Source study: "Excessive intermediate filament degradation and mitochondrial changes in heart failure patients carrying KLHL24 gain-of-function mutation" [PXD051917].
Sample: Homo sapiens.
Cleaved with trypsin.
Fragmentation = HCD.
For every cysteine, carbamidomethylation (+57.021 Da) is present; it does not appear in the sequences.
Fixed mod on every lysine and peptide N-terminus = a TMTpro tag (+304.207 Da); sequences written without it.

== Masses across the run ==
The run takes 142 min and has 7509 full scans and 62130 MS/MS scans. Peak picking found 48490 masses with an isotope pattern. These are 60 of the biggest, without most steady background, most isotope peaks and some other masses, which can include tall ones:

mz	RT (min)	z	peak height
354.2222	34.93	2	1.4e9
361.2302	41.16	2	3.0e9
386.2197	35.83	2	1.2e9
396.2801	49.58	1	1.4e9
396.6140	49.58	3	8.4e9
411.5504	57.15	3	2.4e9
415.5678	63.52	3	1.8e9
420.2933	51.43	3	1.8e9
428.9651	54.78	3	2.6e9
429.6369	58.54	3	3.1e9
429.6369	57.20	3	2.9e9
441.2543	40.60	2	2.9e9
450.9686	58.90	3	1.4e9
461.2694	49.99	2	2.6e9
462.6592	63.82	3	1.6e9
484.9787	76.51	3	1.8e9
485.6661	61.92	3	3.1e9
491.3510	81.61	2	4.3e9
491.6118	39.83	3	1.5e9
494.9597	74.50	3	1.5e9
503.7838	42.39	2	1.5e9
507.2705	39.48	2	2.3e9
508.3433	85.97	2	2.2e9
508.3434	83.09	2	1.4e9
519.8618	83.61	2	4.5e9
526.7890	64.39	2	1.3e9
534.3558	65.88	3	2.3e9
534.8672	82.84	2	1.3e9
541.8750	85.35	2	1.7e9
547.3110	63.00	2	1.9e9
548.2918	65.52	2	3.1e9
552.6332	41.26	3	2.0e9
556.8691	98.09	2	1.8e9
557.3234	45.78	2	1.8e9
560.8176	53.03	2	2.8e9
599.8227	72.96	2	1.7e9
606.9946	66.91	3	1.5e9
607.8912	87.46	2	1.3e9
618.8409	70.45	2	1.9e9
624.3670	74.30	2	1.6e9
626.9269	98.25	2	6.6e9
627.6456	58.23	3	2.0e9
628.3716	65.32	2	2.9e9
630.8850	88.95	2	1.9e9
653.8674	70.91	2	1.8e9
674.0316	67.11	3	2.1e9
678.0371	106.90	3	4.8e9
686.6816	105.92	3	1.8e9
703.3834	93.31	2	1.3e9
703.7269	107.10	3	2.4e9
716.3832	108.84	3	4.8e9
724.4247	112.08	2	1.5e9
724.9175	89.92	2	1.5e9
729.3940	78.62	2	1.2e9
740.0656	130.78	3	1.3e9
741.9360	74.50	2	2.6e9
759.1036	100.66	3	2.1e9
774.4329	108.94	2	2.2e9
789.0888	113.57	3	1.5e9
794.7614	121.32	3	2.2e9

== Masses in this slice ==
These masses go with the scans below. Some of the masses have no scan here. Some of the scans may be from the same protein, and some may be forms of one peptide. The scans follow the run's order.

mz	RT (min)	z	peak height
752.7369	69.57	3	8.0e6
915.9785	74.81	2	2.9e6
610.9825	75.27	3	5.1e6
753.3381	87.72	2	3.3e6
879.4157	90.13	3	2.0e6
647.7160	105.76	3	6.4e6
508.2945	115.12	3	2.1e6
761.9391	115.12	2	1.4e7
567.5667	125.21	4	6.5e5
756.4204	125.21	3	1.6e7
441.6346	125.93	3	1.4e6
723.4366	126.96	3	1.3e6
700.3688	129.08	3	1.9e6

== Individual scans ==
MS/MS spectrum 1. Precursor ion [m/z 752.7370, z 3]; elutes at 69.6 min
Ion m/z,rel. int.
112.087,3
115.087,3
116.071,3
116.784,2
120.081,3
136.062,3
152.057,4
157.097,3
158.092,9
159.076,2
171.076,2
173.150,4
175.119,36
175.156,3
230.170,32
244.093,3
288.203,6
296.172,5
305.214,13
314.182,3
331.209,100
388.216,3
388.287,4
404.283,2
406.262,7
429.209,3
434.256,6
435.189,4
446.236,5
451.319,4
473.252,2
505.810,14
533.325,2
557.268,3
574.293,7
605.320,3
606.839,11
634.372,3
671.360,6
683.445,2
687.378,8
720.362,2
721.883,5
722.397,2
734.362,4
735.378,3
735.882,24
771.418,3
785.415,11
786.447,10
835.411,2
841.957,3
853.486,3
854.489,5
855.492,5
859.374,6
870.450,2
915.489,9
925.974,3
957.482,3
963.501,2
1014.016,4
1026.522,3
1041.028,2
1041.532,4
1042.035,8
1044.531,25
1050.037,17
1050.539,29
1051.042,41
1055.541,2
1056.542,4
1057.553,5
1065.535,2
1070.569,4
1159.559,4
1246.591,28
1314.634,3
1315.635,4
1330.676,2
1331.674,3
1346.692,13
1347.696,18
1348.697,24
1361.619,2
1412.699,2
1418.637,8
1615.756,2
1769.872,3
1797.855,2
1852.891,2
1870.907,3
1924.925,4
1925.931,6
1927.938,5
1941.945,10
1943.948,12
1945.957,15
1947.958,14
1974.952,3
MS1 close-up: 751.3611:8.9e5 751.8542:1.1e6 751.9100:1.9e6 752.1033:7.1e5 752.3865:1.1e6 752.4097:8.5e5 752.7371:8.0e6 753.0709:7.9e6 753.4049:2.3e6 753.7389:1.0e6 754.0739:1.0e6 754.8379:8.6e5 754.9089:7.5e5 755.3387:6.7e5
Match: TKGDSDEEVIQDGVR
Estimated confidence: 0.99
Protein: Iron-sulfur cluster assembly 1 homolog, mitochondrial (ISCA1, Q9BUE6)
Explained peaks: {"y3": 331.209, "y1": 175.119, "y11": 1246.591, "y9": 1044.531, "b8^2": 735.882, "b4^2": 505.810, "tag ion": 305.214, "b6^2": 606.839, "b9^2": 785.415, "y7": 786.447, "y1-17": 158.092, "y8": 915.489, "y6": 687.378, "y13": 1418.637, "y5": 574.293, "b1": 406.262, "b7^2": 671.360, "y4": 446.236, "y10": 1159.559, "internal-GV": 157.097, "immonium R-17": 112.087, "b10^2": 841.957, "y14^2": 925.974, "y4-17": 429.209, "y5-17": 557.268, "y9-18": 1026.522, "internal-QD": 244.093, "y3-17": 314.182, "y12": 1361.619, "b12^2": 963.501}

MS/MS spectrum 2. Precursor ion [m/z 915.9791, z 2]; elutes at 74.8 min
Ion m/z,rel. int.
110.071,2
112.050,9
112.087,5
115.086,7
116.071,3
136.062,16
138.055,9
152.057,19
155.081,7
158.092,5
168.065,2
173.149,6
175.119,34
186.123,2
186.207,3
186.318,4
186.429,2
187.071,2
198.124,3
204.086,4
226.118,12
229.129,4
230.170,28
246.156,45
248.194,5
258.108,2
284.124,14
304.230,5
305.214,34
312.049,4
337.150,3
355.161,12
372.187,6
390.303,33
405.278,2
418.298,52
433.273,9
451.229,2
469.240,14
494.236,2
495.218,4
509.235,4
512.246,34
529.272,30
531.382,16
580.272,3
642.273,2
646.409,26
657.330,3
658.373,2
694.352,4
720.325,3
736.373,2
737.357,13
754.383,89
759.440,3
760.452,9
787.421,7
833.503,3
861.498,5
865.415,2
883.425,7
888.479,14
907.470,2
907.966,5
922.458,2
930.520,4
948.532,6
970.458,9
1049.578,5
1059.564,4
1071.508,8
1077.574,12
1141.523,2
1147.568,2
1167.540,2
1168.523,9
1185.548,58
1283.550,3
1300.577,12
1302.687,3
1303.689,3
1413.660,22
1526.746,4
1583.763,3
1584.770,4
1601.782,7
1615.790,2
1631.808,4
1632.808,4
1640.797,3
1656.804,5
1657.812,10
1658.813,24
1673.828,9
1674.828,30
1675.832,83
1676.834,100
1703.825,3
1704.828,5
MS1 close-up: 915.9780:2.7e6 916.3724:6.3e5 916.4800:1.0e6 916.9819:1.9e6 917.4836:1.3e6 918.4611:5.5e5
Match: ILDNTSEPQPGEAR
Estimated confidence: 0.99
Protein: Carnitine O-palmitoyltransferase 1, liver isoform (CPT1A, P50416)
Explained peaks: {"y7": 754.383, "y11": 1185.548, "b1": 418.298, "y2": 246.156, "y5-17": 512.246, "tag ion": 305.214, "y1": 175.119, "a1": 390.303, "y5": 529.272, "b3": 646.409, "y13": 1413.660, "b2": 531.382, "internal-PGE": 284.124, "y7-17": 737.357, "b7": 1077.574, "y12": 1300.577, "internal-EPQ": 355.161, "internal-PQ": 226.118, "b4": 760.452, "y9": 970.458, "y11-17": 1168.523, "y10": 1071.508, "y8": 883.425, "internal-PG": 155.081, "b6": 948.532, "y1-17": 158.092, "b5": 861.498, "immonium R-17": 112.087, "a7": 1049.578, "y2-17": 229.129, "b7-18": 1059.564, "b6-18": 930.520, "internal-PQPGE": 509.235, "internal-EPQ-18": 337.150, "internal-PQ-28": 198.124, "a5": 833.503, "y12-17": 1283.550, "b9+i": 1303.689, "y6": 657.330, "b9": 1302.687, "internal-PQPGEA": 580.272, "internal-GE": 187.071, "y11-18": 1167.540, "y8-18": 865.415, "prec-17^2": 907.470, "internal-GEA": 258.108, "y12-17^2": 642.273, "y7-18": 736.373}

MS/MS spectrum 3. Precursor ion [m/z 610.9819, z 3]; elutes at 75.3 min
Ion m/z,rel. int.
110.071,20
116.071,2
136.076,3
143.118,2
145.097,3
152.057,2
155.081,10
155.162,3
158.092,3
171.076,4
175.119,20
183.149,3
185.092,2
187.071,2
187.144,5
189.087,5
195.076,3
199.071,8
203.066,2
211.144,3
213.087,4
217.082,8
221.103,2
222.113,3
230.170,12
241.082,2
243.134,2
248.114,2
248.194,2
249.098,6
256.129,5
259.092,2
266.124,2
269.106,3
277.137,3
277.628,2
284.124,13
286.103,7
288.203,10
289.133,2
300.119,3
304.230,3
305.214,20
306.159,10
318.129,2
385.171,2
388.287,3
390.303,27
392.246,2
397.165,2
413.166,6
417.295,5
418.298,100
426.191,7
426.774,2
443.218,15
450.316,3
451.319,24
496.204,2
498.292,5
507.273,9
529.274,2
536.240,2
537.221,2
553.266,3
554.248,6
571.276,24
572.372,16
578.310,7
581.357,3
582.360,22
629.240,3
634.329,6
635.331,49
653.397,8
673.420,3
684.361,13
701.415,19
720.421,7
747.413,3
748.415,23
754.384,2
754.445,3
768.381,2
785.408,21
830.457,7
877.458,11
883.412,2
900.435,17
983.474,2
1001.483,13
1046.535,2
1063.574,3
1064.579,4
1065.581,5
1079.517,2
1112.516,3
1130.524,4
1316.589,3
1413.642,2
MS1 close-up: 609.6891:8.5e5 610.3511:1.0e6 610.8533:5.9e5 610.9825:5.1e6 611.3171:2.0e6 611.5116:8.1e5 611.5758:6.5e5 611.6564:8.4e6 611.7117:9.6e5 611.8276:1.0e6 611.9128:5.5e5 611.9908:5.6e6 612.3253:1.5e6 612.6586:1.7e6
Match: IPGEETDTIQHMR
Estimated confidence: 0.99
Protein: Carnitine O-palmitoyltransferase 1, liver isoform (CPT1A, P50416)
Explained peaks: {"b1": 418.298, "a1": 390.303, "y4": 571.276, "y6": 785.408, "y1": 175.119, "tag ion": 305.214, "immonium H": 110.071, "b4": 701.415, "y7": 900.435, "b3": 572.372, "y3": 443.218, "y8": 1001.483, "y5": 684.361, "internal-PGE": 284.124, "internal-PG": 155.081, "y2": 306.159, "internal-TD": 217.082, "internal-TD-18": 199.071, "y3-17": 426.191, "b5": 830.457, "internal-PGEE": 413.166, "y4-17": 554.248, "internal-TD-28": 189.087, "y9": 1130.524, "y4-18": 553.266, "internal-PGEETD": 629.240, "y3^2": 222.113, "a4": 673.420, "y9-18": 1112.516, "y1-17": 158.092, "internal-TDT-18": 300.119, "internal-HM": 269.106, "y11": 1316.589, "y6-17": 768.381, "y12": 1413.642, "internal-QH": 266.124, "internal-QHM": 397.165, "b7": 1046.535, "y2-17": 289.133, "internal-TDT": 318.129, "y4-17^2": 277.628, "internal-EE-18": 241.082, "internal-GE": 187.071, "b11-18^2": 754.384, "internal-EE": 259.092, "y8-18": 983.474, "y7-17": 883.412}

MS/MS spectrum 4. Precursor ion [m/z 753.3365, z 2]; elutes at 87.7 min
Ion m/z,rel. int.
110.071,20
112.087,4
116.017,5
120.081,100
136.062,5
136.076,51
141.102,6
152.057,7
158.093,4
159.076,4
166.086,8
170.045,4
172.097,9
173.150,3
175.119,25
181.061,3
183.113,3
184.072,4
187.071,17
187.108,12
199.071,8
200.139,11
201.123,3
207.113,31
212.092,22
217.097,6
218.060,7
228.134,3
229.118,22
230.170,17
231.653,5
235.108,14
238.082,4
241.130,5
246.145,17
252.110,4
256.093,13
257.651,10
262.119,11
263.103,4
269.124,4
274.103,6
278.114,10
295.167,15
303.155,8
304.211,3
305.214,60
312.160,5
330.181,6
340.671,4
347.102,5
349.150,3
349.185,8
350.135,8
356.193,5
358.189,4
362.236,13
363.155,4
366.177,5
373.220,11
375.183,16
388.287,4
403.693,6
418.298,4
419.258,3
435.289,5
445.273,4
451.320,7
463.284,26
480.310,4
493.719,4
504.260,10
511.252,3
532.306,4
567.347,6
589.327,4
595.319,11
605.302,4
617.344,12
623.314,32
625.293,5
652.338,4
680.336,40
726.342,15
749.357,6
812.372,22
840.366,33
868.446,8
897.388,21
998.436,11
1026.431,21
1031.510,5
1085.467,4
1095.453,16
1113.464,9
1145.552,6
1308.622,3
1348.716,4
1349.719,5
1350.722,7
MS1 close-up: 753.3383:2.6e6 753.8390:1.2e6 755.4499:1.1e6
Match: GTCGCGESFNI
Estimated confidence: 0.99
Protein: Iron-sulfur cluster assembly 1 homolog, mitochondrial (ISCA1, Q9BUE6)
Explained peaks: {"immonium F": 120.081, "tag ion": 305.214, "b4": 680.336, "b5": 840.366, "b3": 623.314, "b2": 463.284, "y2-17": 229.118, "a5": 812.372, "b7": 1026.431, "b6": 897.388, "y2": 246.145, "b8-18": 1095.453, "b1": 362.236, "internal-GES-18": 256.093, "a7": 998.436, "a3": 595.319, "b8": 1113.464, "internal-GES": 274.103, "internal-CGE": 347.102, "a2": 435.289, "b3-18": 605.302, "a8": 1085.467, "b2-18": 445.273, "a4": 652.338, "y2-18": 228.134, "internal-SFN": 349.150}

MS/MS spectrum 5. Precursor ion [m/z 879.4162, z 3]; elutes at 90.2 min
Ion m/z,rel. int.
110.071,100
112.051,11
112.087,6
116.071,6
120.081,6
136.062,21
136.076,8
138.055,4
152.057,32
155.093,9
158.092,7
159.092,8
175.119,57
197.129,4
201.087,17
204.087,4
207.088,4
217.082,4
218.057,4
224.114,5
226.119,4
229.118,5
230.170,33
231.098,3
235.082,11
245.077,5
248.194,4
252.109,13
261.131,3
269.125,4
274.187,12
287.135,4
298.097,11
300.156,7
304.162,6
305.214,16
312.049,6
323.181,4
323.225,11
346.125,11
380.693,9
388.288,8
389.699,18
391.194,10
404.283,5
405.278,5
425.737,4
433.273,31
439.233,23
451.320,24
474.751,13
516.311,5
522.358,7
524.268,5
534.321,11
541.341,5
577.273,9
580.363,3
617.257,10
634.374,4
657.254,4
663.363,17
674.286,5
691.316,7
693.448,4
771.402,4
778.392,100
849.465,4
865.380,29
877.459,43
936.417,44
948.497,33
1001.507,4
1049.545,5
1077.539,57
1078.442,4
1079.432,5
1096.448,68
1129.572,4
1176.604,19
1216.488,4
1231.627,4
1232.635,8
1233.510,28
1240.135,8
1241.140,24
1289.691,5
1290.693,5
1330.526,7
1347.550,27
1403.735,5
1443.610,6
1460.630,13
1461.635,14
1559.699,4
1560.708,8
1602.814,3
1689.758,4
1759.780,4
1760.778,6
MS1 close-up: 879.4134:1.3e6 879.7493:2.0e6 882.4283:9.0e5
Match: QTEDVAEVLNHCASSNWSER
Estimated confidence: 0.99
Protein: CLIP-associating protein 1 (CLASP1, Q7Z460)
Explained peaks: {"immonium H": 110.071, "b4": 778.392, "y9": 1096.448, "y1": 175.119, "b7": 1077.539, "y8": 936.417, "b5": 877.459, "b6": 948.497, "b1": 433.273, "y7": 865.380, "y10": 1233.510, "y11": 1347.550, "b8": 1176.604, "b3": 663.363, "internal-AE": 201.087, "tag ion": 305.214, "y12+i": 1461.635, "internal-NH": 252.109, "y12": 1460.630, "b2": 534.321, "internal-TED": 346.125, "internal-HC": 298.097, "y10^2": 617.257, "y3": 391.194, "y4": 577.273, "immonium W": 159.092, "y13+i": 1560.708, "y11-17": 1330.526, "y1-17": 158.092, "internal-VAE": 300.156, "y5": 691.316, "immonium R-17": 112.087, "y12-17": 1443.610, "y15+i": 1760.778, "y2": 304.162, "a7": 1049.545, "b9+i": 1290.693, "b9": 1289.691, "internal-EV": 229.118, "a1": 405.278, "b2-18": 516.311, "internal-NH-28": 224.114, "b10": 1403.735, "internal-ED": 245.077, "y13": 1559.699, "y2-17": 287.135, "y15": 1759.780, "y9-18": 1078.442, "internal-SE": 217.082, "a5": 849.465, "y10-17": 1216.488, "internal-TE": 231.098}

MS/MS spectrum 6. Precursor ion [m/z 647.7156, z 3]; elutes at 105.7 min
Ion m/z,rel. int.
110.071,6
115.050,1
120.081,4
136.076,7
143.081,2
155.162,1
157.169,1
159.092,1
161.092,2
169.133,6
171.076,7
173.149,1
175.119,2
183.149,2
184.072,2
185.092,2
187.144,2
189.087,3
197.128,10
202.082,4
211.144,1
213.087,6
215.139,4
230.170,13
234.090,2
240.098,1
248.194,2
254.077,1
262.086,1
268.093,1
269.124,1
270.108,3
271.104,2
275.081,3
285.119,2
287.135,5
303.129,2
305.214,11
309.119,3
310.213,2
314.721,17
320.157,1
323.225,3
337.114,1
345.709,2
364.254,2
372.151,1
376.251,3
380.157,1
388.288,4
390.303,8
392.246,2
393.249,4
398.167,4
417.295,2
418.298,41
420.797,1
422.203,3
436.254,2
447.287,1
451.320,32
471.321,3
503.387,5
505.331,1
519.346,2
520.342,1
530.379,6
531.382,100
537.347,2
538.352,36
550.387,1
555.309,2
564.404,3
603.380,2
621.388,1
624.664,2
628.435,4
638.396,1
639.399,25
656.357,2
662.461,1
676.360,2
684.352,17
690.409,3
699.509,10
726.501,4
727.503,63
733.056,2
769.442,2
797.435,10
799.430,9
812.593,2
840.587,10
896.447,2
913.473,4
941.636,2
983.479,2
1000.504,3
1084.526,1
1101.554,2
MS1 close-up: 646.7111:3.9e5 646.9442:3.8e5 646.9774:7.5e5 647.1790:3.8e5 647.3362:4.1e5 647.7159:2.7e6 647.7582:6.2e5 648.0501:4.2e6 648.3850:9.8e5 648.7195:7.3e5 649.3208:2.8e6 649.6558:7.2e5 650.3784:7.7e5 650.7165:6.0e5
Match: LIPVITSNCTSK
Estimated confidence: 0.99
Protein: CLIP-associating protein 1 (CLASP1, Q7Z460)
Explained peaks: {"b2": 531.382, "b4": 727.503, "b1": 418.298, "y2": 538.352, "y1": 451.320, "y3": 639.399, "tag ion": 305.214, "b5": 840.587, "internal-PV": 197.128, "a4": 699.509, "y4": 799.430, "a1": 390.303, "internal-TS-18": 171.076, "internal-PV-28": 169.133, "a2": 503.387, "internal-IT": 215.139, "b3": 628.435, "internal-SN": 202.082, "y5": 913.473, "internal-TS": 189.087, "y6": 1000.504, "internal-NC": 275.081, "internal-IPV": 310.213, "internal-TSN-18": 285.119, "internal-TS-28": 161.092, "a5": 812.593, "b6": 941.636, "y6-17": 983.479, "y7": 1101.554, "internal-IP-28": 183.149, "internal-IT-28": 187.144, "internal-CT-28": 234.090, "y5-17": 896.447, "internal-TSN": 303.129, "internal-SN-18": 184.072, "y2-18": 520.342, "y3-18": 621.388, "internal-CT": 262.086, "y7-17": 1084.526, "internal-IP": 211.144}

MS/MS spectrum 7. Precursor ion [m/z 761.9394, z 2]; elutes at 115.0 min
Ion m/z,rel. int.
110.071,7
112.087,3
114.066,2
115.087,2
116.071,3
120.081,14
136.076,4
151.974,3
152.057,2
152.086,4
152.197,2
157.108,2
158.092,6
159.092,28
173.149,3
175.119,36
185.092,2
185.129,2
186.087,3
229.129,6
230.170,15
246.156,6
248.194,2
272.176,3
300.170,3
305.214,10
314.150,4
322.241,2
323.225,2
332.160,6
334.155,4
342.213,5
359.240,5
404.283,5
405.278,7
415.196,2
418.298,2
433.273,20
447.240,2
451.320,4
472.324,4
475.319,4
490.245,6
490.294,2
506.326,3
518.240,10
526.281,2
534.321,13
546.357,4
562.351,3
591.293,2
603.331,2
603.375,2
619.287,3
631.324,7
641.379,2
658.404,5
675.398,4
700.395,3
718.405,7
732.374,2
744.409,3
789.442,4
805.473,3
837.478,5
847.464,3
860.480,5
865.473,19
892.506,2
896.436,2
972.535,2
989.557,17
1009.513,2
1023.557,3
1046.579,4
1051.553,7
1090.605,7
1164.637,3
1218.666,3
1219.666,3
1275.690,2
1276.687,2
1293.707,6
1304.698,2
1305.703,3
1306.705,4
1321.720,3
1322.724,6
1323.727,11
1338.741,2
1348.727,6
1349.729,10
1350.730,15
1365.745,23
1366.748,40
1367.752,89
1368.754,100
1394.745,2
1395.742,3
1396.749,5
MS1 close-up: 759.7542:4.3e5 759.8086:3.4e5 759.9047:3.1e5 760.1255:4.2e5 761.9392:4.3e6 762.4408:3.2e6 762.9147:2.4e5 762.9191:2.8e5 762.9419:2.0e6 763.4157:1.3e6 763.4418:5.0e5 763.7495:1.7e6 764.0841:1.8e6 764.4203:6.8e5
Match: QTPSFWILAR
Estimated confidence: 0.99
Protein: NEDD8-activating enzyme E1 regulatory subunit (NAE1, Q13564)
Explained peaks: {"y1": 175.119, "immonium W": 159.092, "b1": 433.273, "b5": 865.473, "y8": 989.557, "immonium F": 120.081, "b2": 534.321, "internal-PSFW": 518.240, "tag ion": 305.214, "b4": 718.405, "b6": 1051.553, "y9": 1090.605, "internal-PSFWI": 631.324, "a1": 405.278, "y1-17": 158.092, "internal-PSF": 332.160, "y2": 246.156, "y2-17": 229.129, "y3-17": 342.213, "y3": 359.240, "a5": 837.478, "y5": 658.404, "y4": 472.324, "internal-PSF-18": 314.150, "b4-18": 700.395, "a2": 506.326, "b5-18": 847.464, "internal-PSFWIL": 744.409, "a6": 1023.557, "y6": 805.473, "immonium R-17": 112.087, "b7": 1164.637, "y8-17": 972.535, "a3": 603.375, "internal-FWI": 447.240, "y1-18": 157.108, "y5-17": 641.379, "y7": 892.506}

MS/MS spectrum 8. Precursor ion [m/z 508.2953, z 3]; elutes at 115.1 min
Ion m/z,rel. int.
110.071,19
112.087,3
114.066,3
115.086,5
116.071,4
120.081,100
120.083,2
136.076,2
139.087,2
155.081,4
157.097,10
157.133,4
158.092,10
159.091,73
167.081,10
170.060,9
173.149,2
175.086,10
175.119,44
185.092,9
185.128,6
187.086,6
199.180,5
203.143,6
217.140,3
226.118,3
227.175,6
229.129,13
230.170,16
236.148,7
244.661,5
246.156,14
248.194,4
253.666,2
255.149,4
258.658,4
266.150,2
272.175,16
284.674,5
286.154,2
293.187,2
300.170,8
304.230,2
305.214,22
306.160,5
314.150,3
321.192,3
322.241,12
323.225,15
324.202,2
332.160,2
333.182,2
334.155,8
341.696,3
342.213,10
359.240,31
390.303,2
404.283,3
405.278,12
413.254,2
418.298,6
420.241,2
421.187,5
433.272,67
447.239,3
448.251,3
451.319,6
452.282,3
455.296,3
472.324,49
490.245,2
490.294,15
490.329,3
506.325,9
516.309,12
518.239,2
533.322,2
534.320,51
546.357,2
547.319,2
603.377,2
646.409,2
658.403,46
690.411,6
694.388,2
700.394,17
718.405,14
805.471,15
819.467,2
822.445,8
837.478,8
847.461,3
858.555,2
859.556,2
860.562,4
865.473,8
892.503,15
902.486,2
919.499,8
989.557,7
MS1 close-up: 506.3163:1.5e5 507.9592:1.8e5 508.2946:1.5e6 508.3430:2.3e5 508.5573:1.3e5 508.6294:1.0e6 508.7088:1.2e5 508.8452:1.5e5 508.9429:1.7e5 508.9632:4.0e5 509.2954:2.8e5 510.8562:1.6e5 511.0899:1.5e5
Same neutral mass as scan 7, at another charge and at about the same time. Recurring here: scan 7's y1, y2, y3, y4, y5, y6, y7 and y8.
Match: QTPSFWILAR
Estimated confidence: 0.99
Protein: NEDD8-activating enzyme E1 regulatory subunit (NAE1, Q13564)
Explained peaks: {"immonium F": 120.081, "immonium W": 159.091, "b1": 433.272, "b2": 534.320, "y4": 472.324, "y5": 658.403, "y1": 175.119, "y3": 359.240, "tag ion": 305.214, "b4-18": 700.394, "internal-WI-28": 272.175, "y6": 805.471, "y7": 892.503, "y2": 246.156, "b4": 718.405, "y2-17": 229.129, "b2-18": 516.309, "a1": 405.278, "y3-17": 342.213, "internal-PS-28": 157.097, "y1-17": 158.092, "internal-PS-18": 167.081, "internal-PS": 185.092, "a2": 506.325, "b5": 865.473, "a5": 837.478, "internal-FW": 334.155, "internal-WI": 300.170, "y8": 989.557, "a4": 690.411, "internal-LA": 185.128, "internal-IL": 227.175, "internal-FW-28": 306.160, "internal-SFW": 421.187, "internal-IL-28": 199.180, "internal-LA-28": 157.133, "b5-18": 847.461, "y5-17^2": 321.192, "internal-PSF-18": 314.150, "immonium R-17": 112.087, "internal-FWI": 447.239, "y4-17": 455.296, "internal-WIL": 413.254, "internal-PSF": 332.160, "a3": 603.377, "internal-PSFW": 518.239}

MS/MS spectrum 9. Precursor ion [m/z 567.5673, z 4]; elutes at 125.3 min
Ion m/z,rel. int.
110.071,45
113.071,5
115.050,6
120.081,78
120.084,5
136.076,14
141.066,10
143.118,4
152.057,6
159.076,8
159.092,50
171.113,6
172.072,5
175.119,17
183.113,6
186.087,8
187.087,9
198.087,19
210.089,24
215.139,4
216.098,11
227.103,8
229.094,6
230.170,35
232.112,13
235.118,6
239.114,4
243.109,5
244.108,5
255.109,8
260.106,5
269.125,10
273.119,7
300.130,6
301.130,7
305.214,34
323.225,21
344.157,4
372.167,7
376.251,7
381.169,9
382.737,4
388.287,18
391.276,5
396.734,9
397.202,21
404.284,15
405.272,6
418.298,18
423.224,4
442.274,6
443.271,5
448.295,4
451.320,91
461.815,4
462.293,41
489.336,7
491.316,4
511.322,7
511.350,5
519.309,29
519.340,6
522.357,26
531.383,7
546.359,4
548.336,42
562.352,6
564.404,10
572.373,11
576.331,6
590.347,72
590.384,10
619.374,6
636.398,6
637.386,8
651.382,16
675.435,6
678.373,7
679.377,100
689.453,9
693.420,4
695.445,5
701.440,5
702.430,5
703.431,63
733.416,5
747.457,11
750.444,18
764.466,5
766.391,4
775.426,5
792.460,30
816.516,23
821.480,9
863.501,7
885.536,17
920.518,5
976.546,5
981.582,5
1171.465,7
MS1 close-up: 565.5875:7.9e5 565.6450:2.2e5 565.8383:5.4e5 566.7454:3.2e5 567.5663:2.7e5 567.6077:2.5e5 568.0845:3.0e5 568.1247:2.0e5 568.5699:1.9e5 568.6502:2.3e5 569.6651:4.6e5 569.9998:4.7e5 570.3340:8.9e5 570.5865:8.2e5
Match: VDAILCVAGGWAGGNAK
Estimated confidence: 0.99
Protein: Dihydropteridine reductase (QDPR, P09417)
Explained peaks: {"y1": 451.320, "b3": 590.347, "b4": 703.431, "immonium W": 159.092, "tag ion": 305.214, "b2": 519.309, "y2": 522.357, "b5": 816.516, "y5": 750.444, "b1": 404.284, "y6": 821.480, "internal-AGG": 186.087, "internal-AGGW": 372.167, "internal-GGW": 301.130, "a3": 562.352, "internal-AGGN": 300.130, "y3": 636.398, "internal-GGN": 229.094, "a4": 675.435, "y3-17": 619.374, "y5-17": 733.416, "b6": 976.546, "internal-GNA": 243.109, "a2": 491.316, "y4": 693.420}

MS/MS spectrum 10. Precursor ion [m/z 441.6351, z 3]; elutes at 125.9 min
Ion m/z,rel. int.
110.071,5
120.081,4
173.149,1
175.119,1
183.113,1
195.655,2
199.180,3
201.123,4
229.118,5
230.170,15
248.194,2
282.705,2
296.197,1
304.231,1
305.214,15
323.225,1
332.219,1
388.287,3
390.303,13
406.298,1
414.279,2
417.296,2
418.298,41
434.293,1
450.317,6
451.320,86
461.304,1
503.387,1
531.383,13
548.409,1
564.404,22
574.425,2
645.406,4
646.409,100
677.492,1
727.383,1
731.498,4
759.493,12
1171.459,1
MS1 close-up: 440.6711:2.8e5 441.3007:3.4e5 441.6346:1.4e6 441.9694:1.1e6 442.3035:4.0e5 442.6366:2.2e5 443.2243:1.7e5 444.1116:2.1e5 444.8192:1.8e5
Match: unassigned

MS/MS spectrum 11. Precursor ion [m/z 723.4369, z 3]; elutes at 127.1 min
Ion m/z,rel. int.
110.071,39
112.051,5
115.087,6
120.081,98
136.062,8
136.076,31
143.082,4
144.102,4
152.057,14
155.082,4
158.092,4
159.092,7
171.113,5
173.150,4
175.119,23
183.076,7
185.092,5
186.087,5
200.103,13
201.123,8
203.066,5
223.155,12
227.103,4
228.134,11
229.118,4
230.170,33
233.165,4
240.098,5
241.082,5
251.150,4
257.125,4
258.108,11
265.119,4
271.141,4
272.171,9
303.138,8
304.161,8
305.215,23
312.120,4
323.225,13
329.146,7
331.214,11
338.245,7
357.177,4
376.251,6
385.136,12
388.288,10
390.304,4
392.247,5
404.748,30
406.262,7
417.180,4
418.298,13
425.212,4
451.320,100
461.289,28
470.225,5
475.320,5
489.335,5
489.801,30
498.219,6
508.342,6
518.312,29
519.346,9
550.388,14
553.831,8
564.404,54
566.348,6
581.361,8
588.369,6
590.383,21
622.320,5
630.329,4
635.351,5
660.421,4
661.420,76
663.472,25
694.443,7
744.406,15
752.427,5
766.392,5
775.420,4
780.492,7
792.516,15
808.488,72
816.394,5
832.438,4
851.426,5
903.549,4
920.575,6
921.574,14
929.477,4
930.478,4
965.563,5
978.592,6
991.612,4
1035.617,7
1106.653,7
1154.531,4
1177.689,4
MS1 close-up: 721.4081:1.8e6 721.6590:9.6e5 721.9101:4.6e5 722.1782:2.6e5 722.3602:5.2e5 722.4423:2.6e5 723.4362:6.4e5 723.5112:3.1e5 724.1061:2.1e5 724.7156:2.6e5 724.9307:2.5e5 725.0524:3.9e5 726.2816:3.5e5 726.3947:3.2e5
Match: TIAAFLGGAAAQEVIK
Estimated confidence: 0.99
Protein: NEDD8-activating enzyme E1 regulatory subunit (NAE1, Q13564)
Explained peaks: {"y1": 451.320, "immonium F": 120.081, "b4": 661.420, "b5": 808.488, "y2": 564.404, "y3": 663.472, "tag ion": 305.215, "b3": 590.383, "y4": 792.516, "b6": 921.574, "internal-AQ": 200.103, "internal-QE": 258.108, "internal-LGG": 228.134, "b2": 519.346, "internal-EV-28": 201.123, "b9": 1106.653, "a5": 780.492, "internal-AQE": 329.146, "b1": 406.262, "b8": 1035.617, "y5": 920.575, "b7": 978.592, "internal-AA-28": 115.087, "internal-GGA": 186.087, "internal-LG": 171.113, "internal-QE-18": 240.098, "internal-GGAA": 257.125, "internal-AA": 143.082, "internal-QEV": 357.177, "internal-EV": 229.118, "b10": 1177.689, "y6": 991.612, "internal-AAQ": 271.141}

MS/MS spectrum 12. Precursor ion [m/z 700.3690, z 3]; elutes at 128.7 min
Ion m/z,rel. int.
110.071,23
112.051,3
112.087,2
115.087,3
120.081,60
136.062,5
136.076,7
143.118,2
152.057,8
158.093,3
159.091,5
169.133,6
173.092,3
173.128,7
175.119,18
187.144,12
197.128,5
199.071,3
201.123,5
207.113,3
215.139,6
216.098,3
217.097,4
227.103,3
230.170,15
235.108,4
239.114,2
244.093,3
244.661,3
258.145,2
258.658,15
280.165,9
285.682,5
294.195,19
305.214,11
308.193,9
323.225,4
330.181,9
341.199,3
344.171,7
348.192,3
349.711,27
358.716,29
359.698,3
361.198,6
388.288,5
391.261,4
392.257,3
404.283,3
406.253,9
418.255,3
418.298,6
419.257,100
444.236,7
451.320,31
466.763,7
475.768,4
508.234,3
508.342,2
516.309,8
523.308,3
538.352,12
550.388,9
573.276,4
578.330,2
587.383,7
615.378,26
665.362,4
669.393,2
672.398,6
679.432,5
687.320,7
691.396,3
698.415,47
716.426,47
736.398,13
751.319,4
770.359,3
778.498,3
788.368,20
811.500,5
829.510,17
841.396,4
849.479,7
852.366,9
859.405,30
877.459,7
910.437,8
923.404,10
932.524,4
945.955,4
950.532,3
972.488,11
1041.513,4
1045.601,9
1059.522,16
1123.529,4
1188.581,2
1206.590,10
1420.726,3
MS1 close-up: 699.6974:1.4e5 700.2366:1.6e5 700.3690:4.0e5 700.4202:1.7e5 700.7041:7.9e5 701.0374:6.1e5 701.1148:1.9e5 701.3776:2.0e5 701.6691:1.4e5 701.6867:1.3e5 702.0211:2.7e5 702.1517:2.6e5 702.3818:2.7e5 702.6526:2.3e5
Match: NPVTIFSLATNEM[Oxidation]WR
Estimated confidence: 0.99
Protein: Single-stranded DNA-binding protein, mitochondrial (SSBP1, Q04837)
Explained peaks: {"b1": 419.257, "immonium F": 120.081, "b4": 716.426, "b4-18": 698.415, "y7-64": 859.405, "b3": 615.378, "y6-64": 788.368, "y1": 175.119, "b5": 829.510, "y9-64": 1059.522, "internal-TI-28": 187.144, "y8-64": 972.488, "tag ion": 305.214, "y10-64": 1206.590, "y7": 923.404, "internal-IFS-18": 330.181, "b7-18": 1045.601, "y6": 852.366, "b2": 516.309, "a3": 587.383, "y5-64": 687.320, "y3-64": 444.236, "y2-17": 344.171, "internal-VT-28": 173.128, "y2": 361.198, "internal-TI": 215.139, "internal-PV-28": 169.133, "b5-18": 811.500, "internal-VT": 201.123, "internal-PV": 197.128, "immonium W": 159.091, "y5": 751.319, "a1": 391.261, "y9": 1123.529, "internal-FS": 235.108, "y4-64": 573.276, "internal-FS-18": 217.097, "internal-FS-28": 207.113, "internal-TN": 216.098, "internal-NE": 244.093, "internal-IFS": 348.192, "internal-AT": 173.092, "y3": 508.234, "y1-17": 158.093, "y12-64": 1420.726, "immonium R-17": 112.087}
Probably mixed in: LCSALTLSGLVEVK (3+, m/z 700.09): y1 451.320, y2 550.388, b2 578.330, b3 665.362, y3 679.432, b4 736.398, y4 778.498, b5 849.479, b6 950.532

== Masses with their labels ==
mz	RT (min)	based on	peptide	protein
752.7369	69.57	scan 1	TKGDSDEEVIQDGVR	ISCA1
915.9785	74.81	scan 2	ILDNTSEPQPGEAR	CPT1A
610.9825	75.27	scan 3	IPGEETDTIQHMR	CPT1A
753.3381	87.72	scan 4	GTCGCGESFNI	ISCA1
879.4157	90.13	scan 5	QTEDVAEVLNHCASSNWSER	CLASP1
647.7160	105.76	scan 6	LIPVITSNCTSK	CLASP1
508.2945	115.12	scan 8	QTPSFWILAR	NAE1
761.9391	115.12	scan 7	QTPSFWILAR	NAE1
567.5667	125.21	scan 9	VDAILCVAGGWAGGNAK	QDPR
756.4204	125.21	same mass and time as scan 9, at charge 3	VDAILCVAGGWAGGNAK	QDPR
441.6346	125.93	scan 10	no label	-
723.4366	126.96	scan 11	TIAAFLGGAAAQEVIK	NAE1
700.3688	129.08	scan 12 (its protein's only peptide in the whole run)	NPVTIFSLATNEM[Oxidation]WR	SSBP1 (rests on one peptide)

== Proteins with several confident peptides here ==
- Scans 1 and 4: 2 peptides of Iron-sulfur cluster assembly 1 homolog, mitochondrial (ISCA1, Q9BUE6). These scans cover residues 69-83 and 119-129 of its 129 residues.
- Scans 2 and 3: 2 peptides of Carnitine O-palmitoyltransferase 1, liver isoform (CPT1A, P50416). These scans cover residues 317-329 and 366-379 of its 773 residues.
- Scans 5 and 6: 2 peptides of CLIP-associating protein 1 (CLASP1, Q7Z460). These scans cover residues 445-456 and 853-872 of its 1538 residues.
- Scans 7, 8 and 11: 2 peptides of NEDD8-activating enzyme E1 regulatory subunit (NAE1, Q13564). These scans cover residues 300-309 and 492-507 of its 534 residues.